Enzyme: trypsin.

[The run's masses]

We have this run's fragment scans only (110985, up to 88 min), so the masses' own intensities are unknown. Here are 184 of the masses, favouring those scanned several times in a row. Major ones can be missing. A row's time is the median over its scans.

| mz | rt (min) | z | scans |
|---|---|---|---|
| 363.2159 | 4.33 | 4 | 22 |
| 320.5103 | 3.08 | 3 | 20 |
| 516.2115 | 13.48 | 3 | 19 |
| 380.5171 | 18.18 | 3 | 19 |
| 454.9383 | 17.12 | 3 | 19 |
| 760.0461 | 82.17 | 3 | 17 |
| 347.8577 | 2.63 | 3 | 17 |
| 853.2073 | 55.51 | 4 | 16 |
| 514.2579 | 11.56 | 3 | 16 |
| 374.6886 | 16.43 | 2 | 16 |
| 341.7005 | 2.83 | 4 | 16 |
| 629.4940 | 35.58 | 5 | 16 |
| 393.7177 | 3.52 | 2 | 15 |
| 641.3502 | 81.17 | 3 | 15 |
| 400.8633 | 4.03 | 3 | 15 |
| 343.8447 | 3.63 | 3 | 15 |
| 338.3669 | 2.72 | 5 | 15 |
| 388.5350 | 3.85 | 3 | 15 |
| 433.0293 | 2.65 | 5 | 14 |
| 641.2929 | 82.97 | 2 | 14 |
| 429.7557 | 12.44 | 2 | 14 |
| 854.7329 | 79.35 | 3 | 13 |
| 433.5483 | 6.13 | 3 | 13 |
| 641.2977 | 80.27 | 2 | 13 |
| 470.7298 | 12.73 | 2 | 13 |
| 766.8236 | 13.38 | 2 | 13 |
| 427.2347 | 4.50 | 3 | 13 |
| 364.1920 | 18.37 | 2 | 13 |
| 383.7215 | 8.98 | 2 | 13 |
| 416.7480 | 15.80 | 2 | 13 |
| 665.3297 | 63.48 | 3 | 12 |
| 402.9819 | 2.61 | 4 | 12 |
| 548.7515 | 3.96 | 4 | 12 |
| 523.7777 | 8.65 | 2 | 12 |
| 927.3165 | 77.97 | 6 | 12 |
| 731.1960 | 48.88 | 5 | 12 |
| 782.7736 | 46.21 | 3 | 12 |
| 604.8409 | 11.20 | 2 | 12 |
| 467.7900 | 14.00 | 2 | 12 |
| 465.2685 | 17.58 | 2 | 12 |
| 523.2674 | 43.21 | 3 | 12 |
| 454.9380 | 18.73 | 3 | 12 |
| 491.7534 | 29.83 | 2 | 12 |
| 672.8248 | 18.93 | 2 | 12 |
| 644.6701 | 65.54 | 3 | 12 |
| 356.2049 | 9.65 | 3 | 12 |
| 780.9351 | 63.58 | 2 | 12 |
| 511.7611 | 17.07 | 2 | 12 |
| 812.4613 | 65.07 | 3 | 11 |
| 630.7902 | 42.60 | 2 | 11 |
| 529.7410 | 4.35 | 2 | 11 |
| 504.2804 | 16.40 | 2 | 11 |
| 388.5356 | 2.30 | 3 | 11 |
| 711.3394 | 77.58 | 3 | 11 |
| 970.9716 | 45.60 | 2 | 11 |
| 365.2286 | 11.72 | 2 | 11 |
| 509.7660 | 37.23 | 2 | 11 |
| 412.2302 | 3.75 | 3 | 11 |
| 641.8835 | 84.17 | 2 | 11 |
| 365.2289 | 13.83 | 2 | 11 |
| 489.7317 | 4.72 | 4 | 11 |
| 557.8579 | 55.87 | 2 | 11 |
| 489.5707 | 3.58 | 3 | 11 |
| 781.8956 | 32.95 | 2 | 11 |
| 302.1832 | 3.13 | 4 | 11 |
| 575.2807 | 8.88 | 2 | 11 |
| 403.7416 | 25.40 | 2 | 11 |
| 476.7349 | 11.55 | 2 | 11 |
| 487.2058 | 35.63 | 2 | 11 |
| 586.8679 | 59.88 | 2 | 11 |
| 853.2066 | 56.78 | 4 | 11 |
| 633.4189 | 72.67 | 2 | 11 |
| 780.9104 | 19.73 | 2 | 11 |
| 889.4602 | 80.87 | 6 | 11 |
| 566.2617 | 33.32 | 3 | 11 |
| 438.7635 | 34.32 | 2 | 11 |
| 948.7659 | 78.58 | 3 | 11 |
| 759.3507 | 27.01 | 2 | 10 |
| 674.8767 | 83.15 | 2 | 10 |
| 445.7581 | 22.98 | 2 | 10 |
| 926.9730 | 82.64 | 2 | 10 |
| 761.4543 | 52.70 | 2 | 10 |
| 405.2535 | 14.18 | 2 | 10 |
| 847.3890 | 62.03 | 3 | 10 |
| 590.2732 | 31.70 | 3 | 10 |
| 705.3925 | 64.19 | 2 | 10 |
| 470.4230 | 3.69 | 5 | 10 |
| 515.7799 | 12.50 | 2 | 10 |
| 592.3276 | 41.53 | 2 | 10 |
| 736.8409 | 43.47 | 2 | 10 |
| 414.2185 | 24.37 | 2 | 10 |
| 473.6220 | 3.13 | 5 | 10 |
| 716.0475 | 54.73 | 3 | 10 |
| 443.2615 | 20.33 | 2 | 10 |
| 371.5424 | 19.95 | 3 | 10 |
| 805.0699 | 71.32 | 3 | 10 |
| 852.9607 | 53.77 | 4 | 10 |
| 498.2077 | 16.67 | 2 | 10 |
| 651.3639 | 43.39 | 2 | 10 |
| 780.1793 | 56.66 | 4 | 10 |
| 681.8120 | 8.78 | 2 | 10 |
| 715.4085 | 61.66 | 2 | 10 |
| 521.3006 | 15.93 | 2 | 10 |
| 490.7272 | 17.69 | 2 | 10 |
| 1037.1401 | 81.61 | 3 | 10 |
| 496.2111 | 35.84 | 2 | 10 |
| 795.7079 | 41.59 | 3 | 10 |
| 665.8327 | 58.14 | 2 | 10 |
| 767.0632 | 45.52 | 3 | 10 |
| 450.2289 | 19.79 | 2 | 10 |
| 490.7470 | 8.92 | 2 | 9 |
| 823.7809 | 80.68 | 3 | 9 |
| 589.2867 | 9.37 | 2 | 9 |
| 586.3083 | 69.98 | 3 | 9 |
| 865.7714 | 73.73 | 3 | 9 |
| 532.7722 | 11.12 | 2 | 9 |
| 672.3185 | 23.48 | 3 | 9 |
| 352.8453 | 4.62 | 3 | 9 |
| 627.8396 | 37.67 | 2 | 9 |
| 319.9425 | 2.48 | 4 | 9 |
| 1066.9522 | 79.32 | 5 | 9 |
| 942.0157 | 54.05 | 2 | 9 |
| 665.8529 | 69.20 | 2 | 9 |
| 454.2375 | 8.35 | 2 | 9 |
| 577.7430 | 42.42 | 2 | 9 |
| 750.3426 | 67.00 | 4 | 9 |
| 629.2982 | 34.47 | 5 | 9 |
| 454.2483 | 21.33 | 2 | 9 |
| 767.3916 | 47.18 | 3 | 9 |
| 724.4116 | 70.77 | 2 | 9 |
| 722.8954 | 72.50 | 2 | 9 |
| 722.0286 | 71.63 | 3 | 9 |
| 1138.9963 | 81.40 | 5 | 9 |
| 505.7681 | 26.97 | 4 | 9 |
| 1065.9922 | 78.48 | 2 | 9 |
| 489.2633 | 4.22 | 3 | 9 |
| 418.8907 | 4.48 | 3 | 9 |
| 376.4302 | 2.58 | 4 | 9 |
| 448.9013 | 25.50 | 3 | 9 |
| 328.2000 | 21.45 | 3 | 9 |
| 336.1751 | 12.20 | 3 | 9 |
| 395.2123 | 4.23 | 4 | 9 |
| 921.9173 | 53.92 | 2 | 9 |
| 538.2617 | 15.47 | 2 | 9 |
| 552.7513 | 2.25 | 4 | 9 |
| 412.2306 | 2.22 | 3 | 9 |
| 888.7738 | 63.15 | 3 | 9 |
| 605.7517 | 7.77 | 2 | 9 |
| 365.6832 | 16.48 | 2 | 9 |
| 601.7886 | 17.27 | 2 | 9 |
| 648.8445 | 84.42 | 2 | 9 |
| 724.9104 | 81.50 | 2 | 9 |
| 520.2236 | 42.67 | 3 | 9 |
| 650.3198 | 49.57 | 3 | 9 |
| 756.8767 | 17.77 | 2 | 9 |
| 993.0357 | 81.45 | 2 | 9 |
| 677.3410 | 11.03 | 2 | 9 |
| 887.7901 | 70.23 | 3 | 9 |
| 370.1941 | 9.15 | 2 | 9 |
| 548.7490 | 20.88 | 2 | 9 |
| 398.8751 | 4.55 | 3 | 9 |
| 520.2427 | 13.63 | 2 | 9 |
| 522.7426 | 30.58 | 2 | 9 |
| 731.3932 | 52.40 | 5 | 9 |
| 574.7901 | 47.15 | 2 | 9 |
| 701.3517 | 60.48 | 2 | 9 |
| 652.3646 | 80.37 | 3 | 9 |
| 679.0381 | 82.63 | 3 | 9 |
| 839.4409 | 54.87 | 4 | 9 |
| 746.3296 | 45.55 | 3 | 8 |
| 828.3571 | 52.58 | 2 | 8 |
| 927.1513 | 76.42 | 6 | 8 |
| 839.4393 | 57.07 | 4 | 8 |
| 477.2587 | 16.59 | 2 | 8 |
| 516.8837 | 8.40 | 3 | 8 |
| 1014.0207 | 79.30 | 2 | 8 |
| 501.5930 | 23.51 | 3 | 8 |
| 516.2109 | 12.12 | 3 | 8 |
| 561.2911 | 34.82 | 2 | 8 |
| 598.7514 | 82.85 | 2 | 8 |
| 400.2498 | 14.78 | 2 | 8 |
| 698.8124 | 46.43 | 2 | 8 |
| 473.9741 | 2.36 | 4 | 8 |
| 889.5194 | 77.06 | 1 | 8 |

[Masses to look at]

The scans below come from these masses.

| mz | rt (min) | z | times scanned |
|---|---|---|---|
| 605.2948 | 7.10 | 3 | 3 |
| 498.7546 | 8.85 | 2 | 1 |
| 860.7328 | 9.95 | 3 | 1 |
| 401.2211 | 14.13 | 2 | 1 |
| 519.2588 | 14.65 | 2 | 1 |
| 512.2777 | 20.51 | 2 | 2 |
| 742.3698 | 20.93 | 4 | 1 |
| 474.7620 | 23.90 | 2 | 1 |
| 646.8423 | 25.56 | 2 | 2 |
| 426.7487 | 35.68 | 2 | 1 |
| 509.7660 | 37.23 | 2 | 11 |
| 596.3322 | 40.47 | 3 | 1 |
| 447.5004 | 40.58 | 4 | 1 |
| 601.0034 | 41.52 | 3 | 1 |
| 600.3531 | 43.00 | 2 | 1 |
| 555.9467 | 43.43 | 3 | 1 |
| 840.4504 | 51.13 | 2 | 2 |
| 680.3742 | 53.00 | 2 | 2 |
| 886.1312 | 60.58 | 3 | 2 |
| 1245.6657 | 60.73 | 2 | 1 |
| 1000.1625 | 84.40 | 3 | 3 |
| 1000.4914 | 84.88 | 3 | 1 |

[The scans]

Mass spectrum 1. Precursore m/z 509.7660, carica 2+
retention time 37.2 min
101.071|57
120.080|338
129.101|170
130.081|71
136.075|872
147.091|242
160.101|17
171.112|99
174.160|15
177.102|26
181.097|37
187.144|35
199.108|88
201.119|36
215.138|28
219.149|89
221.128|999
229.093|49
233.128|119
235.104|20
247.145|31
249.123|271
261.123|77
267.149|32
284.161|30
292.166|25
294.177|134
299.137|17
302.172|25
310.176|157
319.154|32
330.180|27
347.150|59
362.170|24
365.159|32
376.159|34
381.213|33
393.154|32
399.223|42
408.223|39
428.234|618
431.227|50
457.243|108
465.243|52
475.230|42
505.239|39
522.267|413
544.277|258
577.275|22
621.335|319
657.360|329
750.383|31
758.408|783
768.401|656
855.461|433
Annotated peaks: 310.176 [y(2)]; 457.243 [y(3)]; 544.277 [y(4)]; 657.360 [y(5)]; 758.408 [y(6)]; 855.461 [y(7)]; 428.234 [y(7)^2+]; 261.123 [b(2)]; 362.170 [b(3)]; 129.101 [y(1)-18]; 292.166 [y(2)-18]; 233.128 [a(2)]; 171.112 [int(PT-28)]; 181.097 [int(PT-18)]; 187.144 [int(TL-28)]; 199.108 [int(PT)]; 215.138 [int(TL)]; 284.161 [int(TLS-18)]; 302.172 [int(TLS)]; 399.223 [int(PTLS)]; 120.080 [imm(F)]; 136.075 [imm(Y)]
First choice: YPTLSFYK (confidence 0.99)

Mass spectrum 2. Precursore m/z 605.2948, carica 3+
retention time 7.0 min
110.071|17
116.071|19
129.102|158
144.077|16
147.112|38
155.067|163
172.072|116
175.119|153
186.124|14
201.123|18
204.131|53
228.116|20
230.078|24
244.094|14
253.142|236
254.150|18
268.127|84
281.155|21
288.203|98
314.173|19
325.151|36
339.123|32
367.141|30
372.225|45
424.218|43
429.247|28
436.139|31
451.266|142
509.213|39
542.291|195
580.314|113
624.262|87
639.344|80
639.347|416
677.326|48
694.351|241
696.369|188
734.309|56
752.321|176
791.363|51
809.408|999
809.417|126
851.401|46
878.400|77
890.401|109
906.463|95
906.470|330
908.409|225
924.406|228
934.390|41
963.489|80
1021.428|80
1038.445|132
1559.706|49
Annotated peaks: 175.119 [y(1)]; 288.203 [y(2)]; 451.266 [y(3)]; 580.314 [y(4)]; 129.102 [b(2)^2+]; 372.225 [b(3)]; 809.417 [b(7)-18]
First choice: KKDQTPEDYQEYLR isolated at M+1 (confidence 0.70); or KKDQTPEDYQ(deam)EYLR (confidence 0.05); or KKDQ(deam)TPEDYQEYLR (confidence 0.05)
The 1 Da shift has two readings: isotope or deamidation.

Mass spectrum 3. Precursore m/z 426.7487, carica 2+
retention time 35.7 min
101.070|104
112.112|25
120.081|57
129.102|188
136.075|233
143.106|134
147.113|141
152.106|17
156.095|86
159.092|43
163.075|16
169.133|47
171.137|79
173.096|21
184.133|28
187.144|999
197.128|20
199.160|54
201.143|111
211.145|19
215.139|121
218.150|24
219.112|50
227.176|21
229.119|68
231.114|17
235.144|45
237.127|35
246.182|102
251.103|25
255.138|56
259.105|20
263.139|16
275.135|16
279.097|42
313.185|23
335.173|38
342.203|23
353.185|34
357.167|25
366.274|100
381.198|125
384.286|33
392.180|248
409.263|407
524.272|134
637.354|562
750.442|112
Annotated peaks: 147.113 [y(1)]; 246.182 [y(2)]; 524.272 [y(4)]; 637.354 [y(5)]; 750.442 [y(6)]; 215.139 [b(2)]; 129.102 [y(1)-18]; 197.128 [b(2)-18]; 187.144 [a(2)]; 227.176 [int(LL)]; 229.119 [int(LD)]; 235.144 [int(YV-28)]; 251.103 [int(DY-28)]; 263.139 [int(YV)]; 279.097 [int(DY)]; 342.203 [int(LLD)]; 392.180 [int(LDY)]; 136.075 [imm(Y)]
First choice: TLLDYVK isolated at M+1 (confidence 0.98)

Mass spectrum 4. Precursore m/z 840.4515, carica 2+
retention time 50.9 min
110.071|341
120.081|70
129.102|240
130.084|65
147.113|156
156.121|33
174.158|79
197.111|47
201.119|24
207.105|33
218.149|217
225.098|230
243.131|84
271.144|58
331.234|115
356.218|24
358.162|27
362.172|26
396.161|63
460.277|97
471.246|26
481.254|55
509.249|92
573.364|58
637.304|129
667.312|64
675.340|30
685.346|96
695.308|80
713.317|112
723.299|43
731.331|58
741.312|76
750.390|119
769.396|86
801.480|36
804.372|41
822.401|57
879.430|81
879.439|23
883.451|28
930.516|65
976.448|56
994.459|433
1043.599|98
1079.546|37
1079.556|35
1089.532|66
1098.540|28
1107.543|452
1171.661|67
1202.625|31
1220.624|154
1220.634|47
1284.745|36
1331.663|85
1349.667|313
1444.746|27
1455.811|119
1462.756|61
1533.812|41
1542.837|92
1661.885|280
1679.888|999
Annotated peaks: 147.113 [y(1)]; 218.149 [y(2)]; 331.234 [y(3)]; 460.277 [y(4)]; 573.364 [y(5)]; 801.480 [y(7)]; 930.516 [y(8)]; 1043.599 [y(9)]; 1171.661 [y(10)]; 1284.745 [y(11)]; 1455.811 [y(13)]; 1542.837 [y(14)]; 225.098 [b(2)]; 396.161 [b(4)]; 509.249 [b(5)]; 637.304 [b(6)]; 750.390 [b(7)]; 879.430 [b(8)]; 994.459 [b(9)]; 1107.543 [b(10)]; 1220.624 [b(11)]; 1349.667 [b(12)]; 675.340 [b(12)^2+]; 1462.756 [b(13)]; 1533.812 [b(14)]; 129.102 [y(1)-18]; 130.084 [y(1)-17]; 976.448 [b(9)-18]; 1089.532 [b(10)-18]; 1202.625 [b(11)-18]; 1331.663 [b(12)-18]; 1444.746 [b(13)-18]; 481.254 [a(5)]; 1079.546 [a(10)]; 1679.888 [parent]; 356.218 [int(IIE)]; 358.162 [int(LED)]; 471.246 [int(LEDI)]; 110.071 [imm(H)]
First choice: HSGNLQLEDIIEIAK (confidence 0.99)

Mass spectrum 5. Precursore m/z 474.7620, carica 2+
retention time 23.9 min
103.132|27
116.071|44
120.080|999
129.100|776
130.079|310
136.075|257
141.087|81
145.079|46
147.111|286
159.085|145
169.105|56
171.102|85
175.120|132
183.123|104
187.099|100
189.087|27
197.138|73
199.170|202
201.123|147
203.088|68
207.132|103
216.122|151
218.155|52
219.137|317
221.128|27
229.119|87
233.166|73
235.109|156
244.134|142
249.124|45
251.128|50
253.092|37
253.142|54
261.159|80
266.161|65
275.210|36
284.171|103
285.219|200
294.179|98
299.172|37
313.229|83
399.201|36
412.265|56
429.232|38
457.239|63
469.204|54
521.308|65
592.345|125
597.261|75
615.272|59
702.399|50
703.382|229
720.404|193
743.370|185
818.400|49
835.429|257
Annotated peaks: 147.111 [y(1)]; 294.179 [y(2)]; 521.308 [y(4)]; 261.159 [y(4)^2+]; 592.345 [y(5)]; 720.404 [y(6)]; 835.429 [y(7)]; 229.119 [b(2)]; 703.382 [y(6)-17]; 818.400 [y(7)-17]; 201.123 [a(2)]; 299.172 [int(ANL)]; 120.080 [imm(F)]
First choice: LDQANLFK (confidence 0.99)

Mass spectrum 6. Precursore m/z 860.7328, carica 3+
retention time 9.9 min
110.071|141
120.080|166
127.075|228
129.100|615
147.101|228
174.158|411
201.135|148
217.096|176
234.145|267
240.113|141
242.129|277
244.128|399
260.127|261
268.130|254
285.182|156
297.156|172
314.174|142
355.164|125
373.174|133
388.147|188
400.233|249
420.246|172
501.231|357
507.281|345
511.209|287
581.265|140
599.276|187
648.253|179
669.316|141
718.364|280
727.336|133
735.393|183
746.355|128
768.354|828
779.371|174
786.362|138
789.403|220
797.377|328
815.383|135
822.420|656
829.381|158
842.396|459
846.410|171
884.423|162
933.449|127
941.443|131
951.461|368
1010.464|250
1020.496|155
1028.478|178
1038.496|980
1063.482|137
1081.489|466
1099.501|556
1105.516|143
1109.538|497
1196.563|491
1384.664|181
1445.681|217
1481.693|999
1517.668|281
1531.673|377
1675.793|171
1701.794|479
Annotated peaks: 234.145 [y(2)]; 420.246 [y(4)]; 507.281 [y(5)]; 735.393 [y(7)]; 822.420 [y(8)]; 951.461 [y(9)]; 1038.496 [y(10)]; 1109.538 [y(11)]; 1384.664 [y(14)]; 1481.693 [y(15)]; 373.174 [b(4)]; 501.231 [b(5)]; 669.316 [b(7)]; 797.377 [b(8)]; 884.423 [b(9)]; 941.443 [b(10)]; 1028.478 [b(11)]; 1099.501 [b(12)]; 1196.563 [b(13)]; 718.364 [y(7)-17]; 933.449 [y(9)-18]; 1020.496 [y(10)-18]; 768.354 [y(16)-17^2+]; 355.164 [b(4)-18]; 581.265 [b(6)-17]; 779.371 [b(8)-18]; 1010.464 [b(11)-18]; 1081.489 [b(12)-18]; 260.127 [int(TSA)]; 297.156 [int(QPA)]; 388.147 [int(SGDQ)]
First choice: ISGDQPAQSGSAPSTSASESEVSSVSK (confidence 0.99)

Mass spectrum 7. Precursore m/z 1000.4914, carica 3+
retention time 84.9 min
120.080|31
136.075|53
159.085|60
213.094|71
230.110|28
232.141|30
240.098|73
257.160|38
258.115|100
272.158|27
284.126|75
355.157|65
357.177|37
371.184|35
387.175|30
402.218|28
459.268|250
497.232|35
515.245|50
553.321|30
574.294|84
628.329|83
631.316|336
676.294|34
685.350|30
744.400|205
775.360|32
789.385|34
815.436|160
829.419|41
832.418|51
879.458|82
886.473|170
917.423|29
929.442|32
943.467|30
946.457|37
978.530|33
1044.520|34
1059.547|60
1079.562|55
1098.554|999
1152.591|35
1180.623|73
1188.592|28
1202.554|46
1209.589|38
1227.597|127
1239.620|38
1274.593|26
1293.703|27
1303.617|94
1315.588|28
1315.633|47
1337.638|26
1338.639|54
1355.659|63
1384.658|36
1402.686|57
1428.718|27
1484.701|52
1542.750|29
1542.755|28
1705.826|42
Annotated peaks: 232.141 [y(2)]; 459.268 [y(5)]; 574.294 [y(6)]; 631.316 [y(7)]; 744.400 [y(8)]; 815.436 [y(9)]; 886.473 [y(10)]; 1098.554 [y(12)]; 1227.597 [y(13)]; 1355.659 [y(14)]; 1484.701 [y(15)]; 272.158 [b(3)]; 515.245 [b(5)]; 628.329 [b(6)]; 685.350 [b(7)]; 832.418 [b(8)]; 946.457 [b(9)]; 1059.547 [b(10)]; 1188.592 [b(11)]; 1303.617 [b(12)]; 1402.686 [b(13)]; 1209.589 [y(13)-18]; 1337.638 [y(14)-18]; 1338.639 [y(14)-17]; 497.232 [b(5)-18]; 929.442 [b(9)-17]; 284.126 [int(PDA)]; 357.177 [int(IDQ)]; 120.080 [imm(F)]
First choice: SAIDQLGFNLEDVLEQEPDAALGN(deam)GGLGR (confidence 0.99)

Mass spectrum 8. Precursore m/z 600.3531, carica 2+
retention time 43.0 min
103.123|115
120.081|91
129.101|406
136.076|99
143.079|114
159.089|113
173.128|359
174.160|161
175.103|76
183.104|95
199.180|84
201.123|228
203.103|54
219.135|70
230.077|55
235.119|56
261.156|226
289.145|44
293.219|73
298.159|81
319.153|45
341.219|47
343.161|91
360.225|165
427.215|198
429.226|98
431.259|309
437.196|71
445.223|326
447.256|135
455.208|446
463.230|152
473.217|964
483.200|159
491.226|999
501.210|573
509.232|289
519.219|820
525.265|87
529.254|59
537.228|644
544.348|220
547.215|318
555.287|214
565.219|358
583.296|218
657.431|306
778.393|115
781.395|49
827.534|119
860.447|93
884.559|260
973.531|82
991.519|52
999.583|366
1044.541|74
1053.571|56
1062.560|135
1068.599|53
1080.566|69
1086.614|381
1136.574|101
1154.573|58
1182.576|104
Annotated peaks: 261.156 [y(3)]; 360.225 [y(4)]; 431.259 [y(5)]; 544.348 [y(6)]; 657.431 [y(7)]; 827.534 [y(9)]; 884.559 [y(10)]; 999.583 [y(11)]; 1086.614 [y(12)]; 201.123 [b(2)]; 129.101 [y(1)-18]; 1068.599 [y(12)-18]; 525.265 [b(6)-18]; 173.128 [a(2)]; 230.077 [int(DGG)]; 341.219 [int(GGLL)]; 343.161 [int(DGGL)]
First choice: LSDGGLLIAVGGK (confidence 0.99)

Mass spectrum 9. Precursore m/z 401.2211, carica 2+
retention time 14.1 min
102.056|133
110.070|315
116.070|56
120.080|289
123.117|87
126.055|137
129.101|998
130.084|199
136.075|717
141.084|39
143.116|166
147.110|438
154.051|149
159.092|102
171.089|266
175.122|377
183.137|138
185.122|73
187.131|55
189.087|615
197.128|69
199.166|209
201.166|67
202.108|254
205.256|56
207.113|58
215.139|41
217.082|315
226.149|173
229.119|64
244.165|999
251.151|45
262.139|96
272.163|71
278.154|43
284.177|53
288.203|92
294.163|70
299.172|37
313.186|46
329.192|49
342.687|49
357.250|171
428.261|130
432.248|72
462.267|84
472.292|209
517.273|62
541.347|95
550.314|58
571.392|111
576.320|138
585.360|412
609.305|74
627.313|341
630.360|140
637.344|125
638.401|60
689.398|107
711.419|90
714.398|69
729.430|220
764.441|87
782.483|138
Annotated peaks: 147.110 [y(1)]; 244.165 [y(2)]; 357.250 [y(3)]; 585.360 [y(5)]; 714.398 [y(6)]; 217.082 [b(2)]; 129.101 [y(1)-18]; 130.084 [y(1)-17]; 284.177 [y(5)-18^2+]; 189.087 [a(2)]
First choice: SEIDLPK (confidence 0.90); or TDVEIPK (confidence 0.05)
The fragments do not clearly separate these candidates.

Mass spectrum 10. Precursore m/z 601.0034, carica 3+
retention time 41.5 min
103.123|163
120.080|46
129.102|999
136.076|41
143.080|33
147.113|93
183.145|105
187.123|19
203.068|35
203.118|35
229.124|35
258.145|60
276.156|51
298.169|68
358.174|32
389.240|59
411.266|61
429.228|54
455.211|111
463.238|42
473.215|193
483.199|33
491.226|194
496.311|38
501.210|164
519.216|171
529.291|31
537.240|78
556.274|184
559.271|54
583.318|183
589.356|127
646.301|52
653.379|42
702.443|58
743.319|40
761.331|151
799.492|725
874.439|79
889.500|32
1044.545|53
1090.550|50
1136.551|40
Annotated peaks: none
First choice: unidentified

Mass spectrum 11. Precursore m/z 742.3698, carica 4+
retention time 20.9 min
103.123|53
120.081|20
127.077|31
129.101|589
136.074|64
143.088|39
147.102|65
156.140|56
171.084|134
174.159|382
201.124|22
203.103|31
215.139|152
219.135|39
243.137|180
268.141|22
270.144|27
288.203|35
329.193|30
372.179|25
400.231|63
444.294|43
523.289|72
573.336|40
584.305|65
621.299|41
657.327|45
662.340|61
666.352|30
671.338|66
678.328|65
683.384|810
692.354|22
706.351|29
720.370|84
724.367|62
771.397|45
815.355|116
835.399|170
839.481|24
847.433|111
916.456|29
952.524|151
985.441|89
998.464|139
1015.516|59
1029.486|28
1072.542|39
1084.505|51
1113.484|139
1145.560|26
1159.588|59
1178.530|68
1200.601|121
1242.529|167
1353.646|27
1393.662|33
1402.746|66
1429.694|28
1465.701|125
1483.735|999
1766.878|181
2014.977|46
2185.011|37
Annotated peaks: 329.193 [y(3)]; 400.231 [y(4)]; 683.384 [y(7)]; 839.481 [y(9)]; 952.524 [y(10)]; 584.305 [y(13)^2+]; 1766.878 [y(19)]; 1145.560 [y(25)^2+]; 523.289 [b(6)]; 847.433 [b(10)]; 1015.516 [b(12)]; 1072.542 [b(13)]; 1200.601 [b(14)]; 2185.011 [b(25)]; 666.352 [y(7)-17]; 1353.646 [b(16)-17]; 1084.505 [b(25)-17^2+]; 1483.735 [parent^2+]; 270.144 [int(P(ox)GV)]
First choice: GPTGPIGPP(ox)GPAGQP(ox)GDKGESGAP(ox)GVP(ox)GIAGPR (confidence 0.35)

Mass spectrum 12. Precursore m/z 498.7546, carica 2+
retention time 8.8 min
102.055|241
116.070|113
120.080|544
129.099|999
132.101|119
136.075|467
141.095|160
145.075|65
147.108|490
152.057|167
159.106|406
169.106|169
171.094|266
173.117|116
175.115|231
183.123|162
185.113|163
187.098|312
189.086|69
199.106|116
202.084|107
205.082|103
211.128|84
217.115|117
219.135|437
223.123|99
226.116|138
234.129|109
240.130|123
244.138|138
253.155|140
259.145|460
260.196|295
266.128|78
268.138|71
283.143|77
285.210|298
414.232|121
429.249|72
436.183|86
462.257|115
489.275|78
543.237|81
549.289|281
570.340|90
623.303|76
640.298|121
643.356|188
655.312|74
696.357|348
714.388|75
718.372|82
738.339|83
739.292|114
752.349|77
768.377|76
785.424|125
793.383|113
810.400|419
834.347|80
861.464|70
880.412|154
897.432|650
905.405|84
Annotated peaks: 260.196 [y(2)]; 462.257 [y(4)]; 549.289 [y(5)]; 696.357 [y(6)]; 810.400 [y(7)]; 897.432 [y(8)]; 880.412 [y(8)-17]; 283.143 [b(3)-18]; 436.183 [int(SNFS)]; 120.080 [imm(F)]
First choice: VSNFSSDIK (confidence 0.99)

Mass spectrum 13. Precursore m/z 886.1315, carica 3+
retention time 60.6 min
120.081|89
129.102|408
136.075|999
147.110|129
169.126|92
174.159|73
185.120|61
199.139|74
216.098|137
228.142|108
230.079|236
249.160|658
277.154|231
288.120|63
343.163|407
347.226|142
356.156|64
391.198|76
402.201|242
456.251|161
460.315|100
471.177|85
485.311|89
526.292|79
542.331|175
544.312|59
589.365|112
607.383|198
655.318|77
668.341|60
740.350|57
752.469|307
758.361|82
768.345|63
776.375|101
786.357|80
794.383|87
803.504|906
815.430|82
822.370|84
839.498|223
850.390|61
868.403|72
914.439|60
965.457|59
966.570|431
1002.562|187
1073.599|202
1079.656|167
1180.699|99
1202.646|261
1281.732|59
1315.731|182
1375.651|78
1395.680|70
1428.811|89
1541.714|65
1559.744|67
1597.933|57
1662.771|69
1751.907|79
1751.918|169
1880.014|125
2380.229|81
Annotated peaks: 147.110 [y(1)]; 347.226 [y(3)]; 460.315 [y(4)]; 607.383 [y(5)]; 803.504 [y(7)]; 966.570 [y(8)]; 1079.656 [y(9)]; 1180.699 [y(10)]; 1281.732 [y(11)]; 1751.907 [y(15)]; 1880.014 [y(16)]; 2380.229 [y(21)]; 277.154 [b(2)]; 391.198 [b(3)]; 1375.651 [b(12)]; 129.102 [y(1)-18]; 589.365 [y(5)-18]; 1559.744 [b(14)-18]; 249.160 [a(2)]; 216.098 [int(NT)]; 288.120 [int(TAD)]; 471.177 [int(PEED)]; 544.312 [int(PVFLS)]; 120.081 [imm(F)]; 136.075 [imm(Y)]
First choice: YLNTADVKPEEDTTLYPVFLSLK (confidence 0.99)
Probable co-eluting peptide: NDILLEAYSPLGPLQK [z=2] - 230.079 [b(2)]; 343.163 [b(3)]; 485.311 [y(4)]; 542.331 [y(5)]; 752.469 [y(7)]; 839.498 [y(8)]; 1002.562 [y(9)]; 1073.599 [y(10)]; 1202.646 [y(11)]; 1315.731 [y(12)]; 1428.811 [y(13)]

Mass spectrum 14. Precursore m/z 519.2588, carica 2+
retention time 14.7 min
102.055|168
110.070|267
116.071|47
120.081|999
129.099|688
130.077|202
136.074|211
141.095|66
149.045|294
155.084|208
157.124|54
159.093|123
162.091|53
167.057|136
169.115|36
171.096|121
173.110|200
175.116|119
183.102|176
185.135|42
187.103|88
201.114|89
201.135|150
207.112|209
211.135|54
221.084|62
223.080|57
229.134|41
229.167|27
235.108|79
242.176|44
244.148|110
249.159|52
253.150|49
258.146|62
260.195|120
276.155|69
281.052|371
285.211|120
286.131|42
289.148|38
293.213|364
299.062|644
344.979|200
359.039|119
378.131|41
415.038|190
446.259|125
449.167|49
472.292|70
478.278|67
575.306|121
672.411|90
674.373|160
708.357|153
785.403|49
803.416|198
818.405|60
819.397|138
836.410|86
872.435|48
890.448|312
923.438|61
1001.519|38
Annotated peaks: 276.155 [y(2)]; 446.259 [y(4)]; 575.306 [y(5)]; 674.373 [y(6)]; 803.416 [y(7)]; 890.448 [y(8)]; 235.108 [b(2)]; 258.146 [y(2)-18]; 785.403 [y(7)-18]; 872.435 [y(8)-18]; 207.112 [a(2)]; 102.055 [imm(E)]; 120.081 [imm(F)]
First choice: FSEVEGLEK (confidence 0.99)

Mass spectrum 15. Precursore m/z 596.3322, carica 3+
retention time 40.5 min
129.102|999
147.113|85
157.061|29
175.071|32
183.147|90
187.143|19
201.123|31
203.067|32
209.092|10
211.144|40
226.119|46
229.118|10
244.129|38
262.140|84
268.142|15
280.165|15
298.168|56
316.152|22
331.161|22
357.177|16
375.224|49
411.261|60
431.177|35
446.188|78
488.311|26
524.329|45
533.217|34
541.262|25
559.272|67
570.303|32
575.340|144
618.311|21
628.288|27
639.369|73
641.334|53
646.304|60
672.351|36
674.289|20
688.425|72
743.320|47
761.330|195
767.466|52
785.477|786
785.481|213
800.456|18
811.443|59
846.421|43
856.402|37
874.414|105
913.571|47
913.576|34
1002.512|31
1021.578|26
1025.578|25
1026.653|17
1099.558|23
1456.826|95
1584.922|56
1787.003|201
Annotated peaks: 147.113 [y(1)]; 262.140 [y(2)]; 375.224 [y(3)]; 488.311 [y(4)]; 575.340 [y(5)]; 688.425 [y(6)]; 785.477 [y(7)]; 913.571 [y(8)]; 1026.653 [y(9)]; 1456.826 [y(13)]; 1584.922 [y(14)]; 203.067 [b(2)]; 331.161 [b(3)]; 446.188 [b(4)]; 533.217 [b(5)]; 646.304 [b(6)]; 761.330 [b(7)]; 874.414 [b(8)]; 1002.512 [b(9)]; 1099.558 [b(10)]; 129.102 [y(1)-18]; 244.129 [y(2)-18]; 767.466 [y(7)-18]; 628.288 [b(6)-18]; 743.320 [b(7)-18]; 856.402 [b(8)-18]; 641.334 [b(12)-18^2+]; 175.071 [a(2)]; 618.311 [a(6)]; 846.421 [a(8)]; 201.123 [int(SL)]; 211.144 [int(PI)]; 229.118 [int(LD)]; 316.152 [int(DSL)]; 411.261 [int(PISL)]; 431.177 [int(DSLD)]; 639.369 [int(PISLLD)]
First choice: SDKDSLDLKPISLLDK (confidence 0.99)

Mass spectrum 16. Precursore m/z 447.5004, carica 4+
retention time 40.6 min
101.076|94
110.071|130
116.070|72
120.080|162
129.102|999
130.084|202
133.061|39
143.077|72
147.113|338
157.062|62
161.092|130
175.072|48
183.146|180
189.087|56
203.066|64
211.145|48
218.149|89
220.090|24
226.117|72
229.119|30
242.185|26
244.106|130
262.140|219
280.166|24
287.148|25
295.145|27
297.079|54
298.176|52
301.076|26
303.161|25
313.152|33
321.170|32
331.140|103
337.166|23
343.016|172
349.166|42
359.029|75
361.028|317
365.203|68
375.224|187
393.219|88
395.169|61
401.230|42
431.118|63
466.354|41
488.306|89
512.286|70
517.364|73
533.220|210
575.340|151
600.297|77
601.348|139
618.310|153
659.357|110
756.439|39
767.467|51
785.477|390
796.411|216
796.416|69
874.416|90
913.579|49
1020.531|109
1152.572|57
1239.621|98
Same neutral mass as scan 15, in a different charge state and at about the same time. Shared peaks include scan 15's b(8), y(1), y(2), y(3), y(4), y(5), y(7) and y(8).
Annotated peaks: 147.113 [y(1)]; 262.140 [y(2)]; 375.224 [y(3)]; 488.306 [y(4)]; 575.340 [y(5)]; 785.477 [y(7)]; 913.579 [y(8)]; 203.066 [b(2)]; 533.220 [b(5)]; 874.416 [b(8)]; 129.102 [y(1)-18]; 130.084 [y(1)-17]; 767.467 [y(7)-18]; 313.152 [b(3)-18]; 175.072 [a(2)]; 280.166 [int(PIS-18)]; 298.176 [int(PIS)]
First choice: SDKDSLDLKPISLLDK (confidence 0.99)
Probable co-eluting peptide: TSDQIHFFFAK [z=3] - 189.087 [b(2)]; 218.149 [y(2)]; 512.286 [y(4)]; 659.357 [y(5)]; 796.416 [y(6)]; 1239.621 [y(10)]

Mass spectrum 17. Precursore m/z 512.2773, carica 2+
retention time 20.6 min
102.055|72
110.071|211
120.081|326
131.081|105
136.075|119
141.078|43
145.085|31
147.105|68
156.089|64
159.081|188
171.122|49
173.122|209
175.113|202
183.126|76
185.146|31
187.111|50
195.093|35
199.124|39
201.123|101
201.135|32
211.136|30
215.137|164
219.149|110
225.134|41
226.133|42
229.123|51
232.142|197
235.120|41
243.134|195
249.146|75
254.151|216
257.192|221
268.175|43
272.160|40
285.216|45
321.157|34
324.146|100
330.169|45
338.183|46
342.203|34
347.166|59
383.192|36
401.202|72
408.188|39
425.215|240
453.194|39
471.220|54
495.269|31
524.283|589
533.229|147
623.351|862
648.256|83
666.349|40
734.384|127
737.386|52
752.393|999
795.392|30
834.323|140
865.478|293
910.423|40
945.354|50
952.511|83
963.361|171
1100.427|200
Annotated peaks: 338.183 [y(2)]; 425.215 [y(3)]; 524.283 [y(4)]; 623.351 [y(5)]; 752.393 [y(6)]; 865.478 [y(7)]; 952.511 [y(8)]; 272.160 [b(3)]; 401.202 [b(4)]; 321.157 [y(2)-17]; 408.188 [y(3)-17]; 734.384 [y(6)-18]; 254.151 [b(3)-18]; 383.192 [b(4)-18]; 131.081 [a(2)]; 201.123 [int(SL)]; 215.137 [int(LE-28)]; 243.134 [int(LE)]; 342.203 [int(LEV)]; 102.055 [imm(E)]; 136.075 [imm(Y)]
First choice: ASLEVVSYR (confidence 0.99)

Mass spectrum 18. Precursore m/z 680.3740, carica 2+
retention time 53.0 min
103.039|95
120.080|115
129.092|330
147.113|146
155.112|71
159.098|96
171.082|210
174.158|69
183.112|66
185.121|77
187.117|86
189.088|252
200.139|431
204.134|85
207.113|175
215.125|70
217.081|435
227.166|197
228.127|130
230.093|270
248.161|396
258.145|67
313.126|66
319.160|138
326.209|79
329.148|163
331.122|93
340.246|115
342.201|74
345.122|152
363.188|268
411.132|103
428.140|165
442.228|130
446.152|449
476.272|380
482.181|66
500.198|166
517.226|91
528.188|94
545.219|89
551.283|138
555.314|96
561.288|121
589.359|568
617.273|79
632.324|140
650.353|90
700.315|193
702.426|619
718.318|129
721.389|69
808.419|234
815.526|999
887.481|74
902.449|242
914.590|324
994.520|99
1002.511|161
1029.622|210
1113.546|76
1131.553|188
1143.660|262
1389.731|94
Annotated peaks: 147.113 [y(1)]; 248.161 [y(2)]; 363.188 [y(3)]; 476.272 [y(4)]; 589.359 [y(5)]; 815.526 [y(7)]; 914.590 [y(8)]; 1029.622 [y(9)]; 1143.660 [y(10)]; 217.081 [b(2)]; 331.122 [b(3)]; 446.152 [b(4)]; 545.219 [b(5)]; 428.140 [b(4)-18]; 528.188 [b(5)-17]; 189.088 [a(2)]; 517.226 [a(5)]; 329.148 [int(NDV)]; 342.201 [int(ILD)]; 442.228 [int(NDVL)]
First choice: TDNDVLIILDTK (confidence 0.99)

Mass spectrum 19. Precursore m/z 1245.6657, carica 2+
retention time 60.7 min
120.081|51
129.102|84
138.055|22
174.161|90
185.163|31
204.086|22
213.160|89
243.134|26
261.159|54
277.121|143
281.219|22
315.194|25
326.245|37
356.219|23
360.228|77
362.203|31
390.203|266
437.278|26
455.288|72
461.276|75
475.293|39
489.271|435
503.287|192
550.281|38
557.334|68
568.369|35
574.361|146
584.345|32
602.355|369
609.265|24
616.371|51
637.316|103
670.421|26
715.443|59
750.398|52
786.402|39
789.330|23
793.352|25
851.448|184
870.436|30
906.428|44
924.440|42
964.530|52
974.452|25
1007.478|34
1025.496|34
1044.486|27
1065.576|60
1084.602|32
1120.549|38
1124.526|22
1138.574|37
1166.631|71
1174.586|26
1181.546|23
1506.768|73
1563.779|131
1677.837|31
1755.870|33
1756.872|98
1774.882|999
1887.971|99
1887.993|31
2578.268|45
Annotated peaks: 261.159 [y(2)]; 362.203 [y(3)]; 550.281 [y(5)]; 637.316 [y(6)]; 750.398 [y(7)]; 851.448 [y(8)]; 964.530 [y(9)]; 1065.576 [y(10)]; 1166.631 [y(11)]; 1506.768 [y(14)]; 1563.779 [y(15)]; 1677.837 [y(16)]; 1774.882 [y(17)]; 1887.971 [y(18)]; 213.160 [b(2)]; 360.228 [b(3)]; 489.271 [b(4)]; 602.355 [b(5)]; 715.443 [b(6)]; 129.102 [y(1)-18]; 1756.872 [y(17)-18]; 584.345 [b(5)-18]; 185.163 [a(2)]; 461.276 [a(4)]; 574.361 [a(5)]; 243.134 [int(EI)]; 277.121 [int(FE)]; 356.219 [int(EII)]; 390.203 [int(LFE)]; 503.287 [int(LFEI)]; 609.265 [int(PNGPNE)]; 120.081 [imm(F)]
First choice: VLFEIIPNGPNETTITLSSTTNK isolated at M+1 (confidence 0.99)

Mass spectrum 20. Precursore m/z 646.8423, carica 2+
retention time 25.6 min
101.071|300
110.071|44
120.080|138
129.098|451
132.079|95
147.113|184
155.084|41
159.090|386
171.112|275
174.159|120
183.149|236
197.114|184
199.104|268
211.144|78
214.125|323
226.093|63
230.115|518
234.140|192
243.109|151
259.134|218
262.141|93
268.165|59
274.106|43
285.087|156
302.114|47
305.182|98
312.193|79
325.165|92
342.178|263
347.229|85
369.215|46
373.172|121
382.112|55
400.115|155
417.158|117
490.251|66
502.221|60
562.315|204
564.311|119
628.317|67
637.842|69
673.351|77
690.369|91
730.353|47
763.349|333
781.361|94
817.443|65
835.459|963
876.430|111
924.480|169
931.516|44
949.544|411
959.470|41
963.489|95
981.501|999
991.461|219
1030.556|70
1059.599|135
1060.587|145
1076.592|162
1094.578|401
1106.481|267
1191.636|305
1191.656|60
Annotated peaks: 147.113 [y(1)]; 305.182 [y(3)]; 562.315 [y(6)]; 690.369 [y(7)]; 924.480 [y(9)]; 981.501 [y(10)]; 1094.578 [y(11)]; 1191.636 [y(12)]; 199.104 [b(2)]; 312.193 [b(3)]; 369.215 [b(4)]; 673.351 [y(7)-17]; 963.489 [y(10)-18]; 1076.592 [y(11)-18]; 171.112 [a(2)]; 637.842 [parent-18^2+]; 268.165 [int(PIG)]; 101.071 [imm(Q)]; 120.080 [imm(F)]
First choice: TPIGSFQGSLASK (confidence 0.90)
Probable co-eluting peptide: WDDISDAVEDK [z=2] - 262.141 [y(2)]; 302.114 [b(2)]; 490.251 [y(4)]; 763.349 [y(7)]; 876.430 [y(8)]; 991.461 [y(9)]; 1106.481 [y(10)]

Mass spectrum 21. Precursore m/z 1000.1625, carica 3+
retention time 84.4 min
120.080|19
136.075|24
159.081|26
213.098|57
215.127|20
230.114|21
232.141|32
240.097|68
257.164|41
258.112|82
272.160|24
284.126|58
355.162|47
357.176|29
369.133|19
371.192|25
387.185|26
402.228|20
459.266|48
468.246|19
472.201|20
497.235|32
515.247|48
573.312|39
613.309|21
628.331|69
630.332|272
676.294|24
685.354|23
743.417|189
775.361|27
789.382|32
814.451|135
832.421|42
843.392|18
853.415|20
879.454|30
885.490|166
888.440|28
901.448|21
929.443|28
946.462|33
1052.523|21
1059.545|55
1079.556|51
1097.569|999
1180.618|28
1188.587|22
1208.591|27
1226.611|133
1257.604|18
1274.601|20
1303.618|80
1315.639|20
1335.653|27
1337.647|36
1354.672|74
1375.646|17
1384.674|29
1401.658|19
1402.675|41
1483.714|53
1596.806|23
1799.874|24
Compared with scan 7, the neutral mass is about 0.99 Da lighter. The peaks in common include scan 7's b(8), b(9), b(10), b(11), b(12), b(13), y(2) and y(5). Moved by the same mass: that scan's y(6) to 573.312, y(7) to 630.332, y(8) to 743.417, y(9) to 814.451, y(10) to 885.490.
Annotated peaks: 232.141 [y(2)]; 459.266 [y(5)]; 573.312 [y(6)]; 630.332 [y(7)]; 743.417 [y(8)]; 814.451 [y(9)]; 885.490 [y(10)]; 1097.569 [y(12)]; 1226.611 [y(13)]; 1354.672 [y(14)]; 1483.714 [y(15)]; 1596.806 [y(16)]; 272.160 [b(3)]; 387.185 [b(4)]; 515.247 [b(5)]; 628.331 [b(6)]; 685.354 [b(7)]; 832.421 [b(8)]; 946.462 [b(9)]; 1059.545 [b(10)]; 1188.587 [b(11)]; 1303.618 [b(12)]; 1402.675 [b(13)]; 613.309 [y(7)-17]; 1079.556 [y(12)-18]; 1208.591 [y(13)-18]; 1337.647 [y(14)-17]; 497.235 [b(5)-18]; 929.443 [b(9)-17]; 1384.674 [b(13)-18]; 284.126 [int(PDA)]; 355.162 [int(QEP)]; 357.176 [int(IDQ)]; 371.192 [int(LEQ)]; 468.246 [int(PDAAL)]; 472.201 [int(NLED)]; 120.080 [imm(F)]
First choice: SAIDQLGFNLEDVLEQEPDAALGNGGLGR (confidence 0.99)

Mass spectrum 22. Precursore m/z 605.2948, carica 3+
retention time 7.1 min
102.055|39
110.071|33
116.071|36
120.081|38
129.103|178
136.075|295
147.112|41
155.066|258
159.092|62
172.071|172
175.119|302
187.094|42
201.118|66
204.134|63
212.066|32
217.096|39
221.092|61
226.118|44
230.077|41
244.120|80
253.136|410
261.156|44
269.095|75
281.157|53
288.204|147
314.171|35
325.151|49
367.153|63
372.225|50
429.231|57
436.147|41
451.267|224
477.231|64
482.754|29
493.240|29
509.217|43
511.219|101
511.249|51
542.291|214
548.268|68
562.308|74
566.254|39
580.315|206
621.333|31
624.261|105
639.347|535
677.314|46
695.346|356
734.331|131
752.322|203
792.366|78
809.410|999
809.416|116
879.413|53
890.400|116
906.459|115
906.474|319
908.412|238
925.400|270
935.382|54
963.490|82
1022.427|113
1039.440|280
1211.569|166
Annotated peaks: 175.119 [y(1)]; 288.204 [y(2)]; 451.267 [y(3)]; 580.315 [y(4)]; 129.103 [b(2)^2+]; 372.225 [b(3)]; 809.416 [b(7)-18]; 102.055 [imm(E)]; 136.075 [imm(Y)]
First choice: KKDQTPEDYQEYLR isolated at M+1 (confidence 0.60); or KKDQTPEDYQ(deam)EYLR (confidence 0.05)
The 1 Da shift has two readings: isotope or deamidation.

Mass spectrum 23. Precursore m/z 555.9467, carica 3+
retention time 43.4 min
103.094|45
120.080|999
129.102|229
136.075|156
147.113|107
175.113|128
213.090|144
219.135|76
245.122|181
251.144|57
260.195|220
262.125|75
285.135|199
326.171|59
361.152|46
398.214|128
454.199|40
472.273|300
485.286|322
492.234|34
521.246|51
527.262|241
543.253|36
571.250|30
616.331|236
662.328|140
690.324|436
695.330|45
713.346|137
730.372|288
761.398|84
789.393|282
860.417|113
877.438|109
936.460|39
Annotated peaks: 147.113 [y(1)]; 260.195 [y(2)]; 472.273 [y(4)]; 616.331 [y(6)]; 730.372 [y(7)]; 877.438 [y(8)]; 285.135 [b(2)]; 398.214 [b(3)]; 527.262 [b(4)]; 690.324 [b(5)]; 789.393 [b(6)]; 936.460 [b(7)]; 129.102 [y(1)-18]; 713.346 [y(7)-17]; 860.417 [y(8)-17]; 662.328 [a(5)]; 761.398 [a(6)]; 326.171 [int(PDI)]; 543.253 [int(HLEY)]; 120.080 [imm(F)]; 136.075 [imm(Y)]
First choice: FHLEYVFNGSPDIK (confidence 0.99)

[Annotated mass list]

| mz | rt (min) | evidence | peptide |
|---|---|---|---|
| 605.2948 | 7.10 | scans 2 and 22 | KKDQTPEDYQEYLR isolated at M+1 (uncertain) |
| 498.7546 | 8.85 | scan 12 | VSNFSSDIK |
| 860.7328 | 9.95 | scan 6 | ISGDQPAQSGSAPSTSASESEVSSVSK |
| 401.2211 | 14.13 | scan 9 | SEIDLPK |
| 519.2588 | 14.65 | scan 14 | FSEVEGLEK |
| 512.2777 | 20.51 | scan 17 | ASLEVVSYR |
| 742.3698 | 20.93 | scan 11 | GPTGPIGPP(ox)GPAGQP(ox)GDKGESGAP(ox)GVP(ox)GIAGPR (only a guess) |
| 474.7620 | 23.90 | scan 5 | LDQANLFK |
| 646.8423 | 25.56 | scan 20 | TPIGSFQGSLASK |
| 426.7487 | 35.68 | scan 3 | TLLDYVK isolated at M+1 |
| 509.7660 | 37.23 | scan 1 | YPTLSFYK |
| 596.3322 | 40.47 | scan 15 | SDKDSLDLKPISLLDK |
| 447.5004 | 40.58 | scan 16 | SDKDSLDLKPISLLDK |
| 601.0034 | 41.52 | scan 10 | no label |
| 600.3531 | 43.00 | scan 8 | LSDGGLLIAVGGK |
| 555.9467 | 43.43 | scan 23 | FHLEYVFNGSPDIK |
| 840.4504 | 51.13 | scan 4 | HSGNLQLEDIIEIAK |
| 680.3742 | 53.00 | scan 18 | TDNDVLIILDTK |
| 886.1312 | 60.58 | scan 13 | YLNTADVKPEEDTTLYPVFLSLK |
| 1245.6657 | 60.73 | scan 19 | VLFEIIPNGPNETTITLSSTTNK isolated at M+1 |
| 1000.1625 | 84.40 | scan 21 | SAIDQLGFNLEDVLEQEPDAALGNGGLGR |
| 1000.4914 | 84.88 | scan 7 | SAIDQLGFNLEDVLEQEPDAALGN(deam)GGLGR |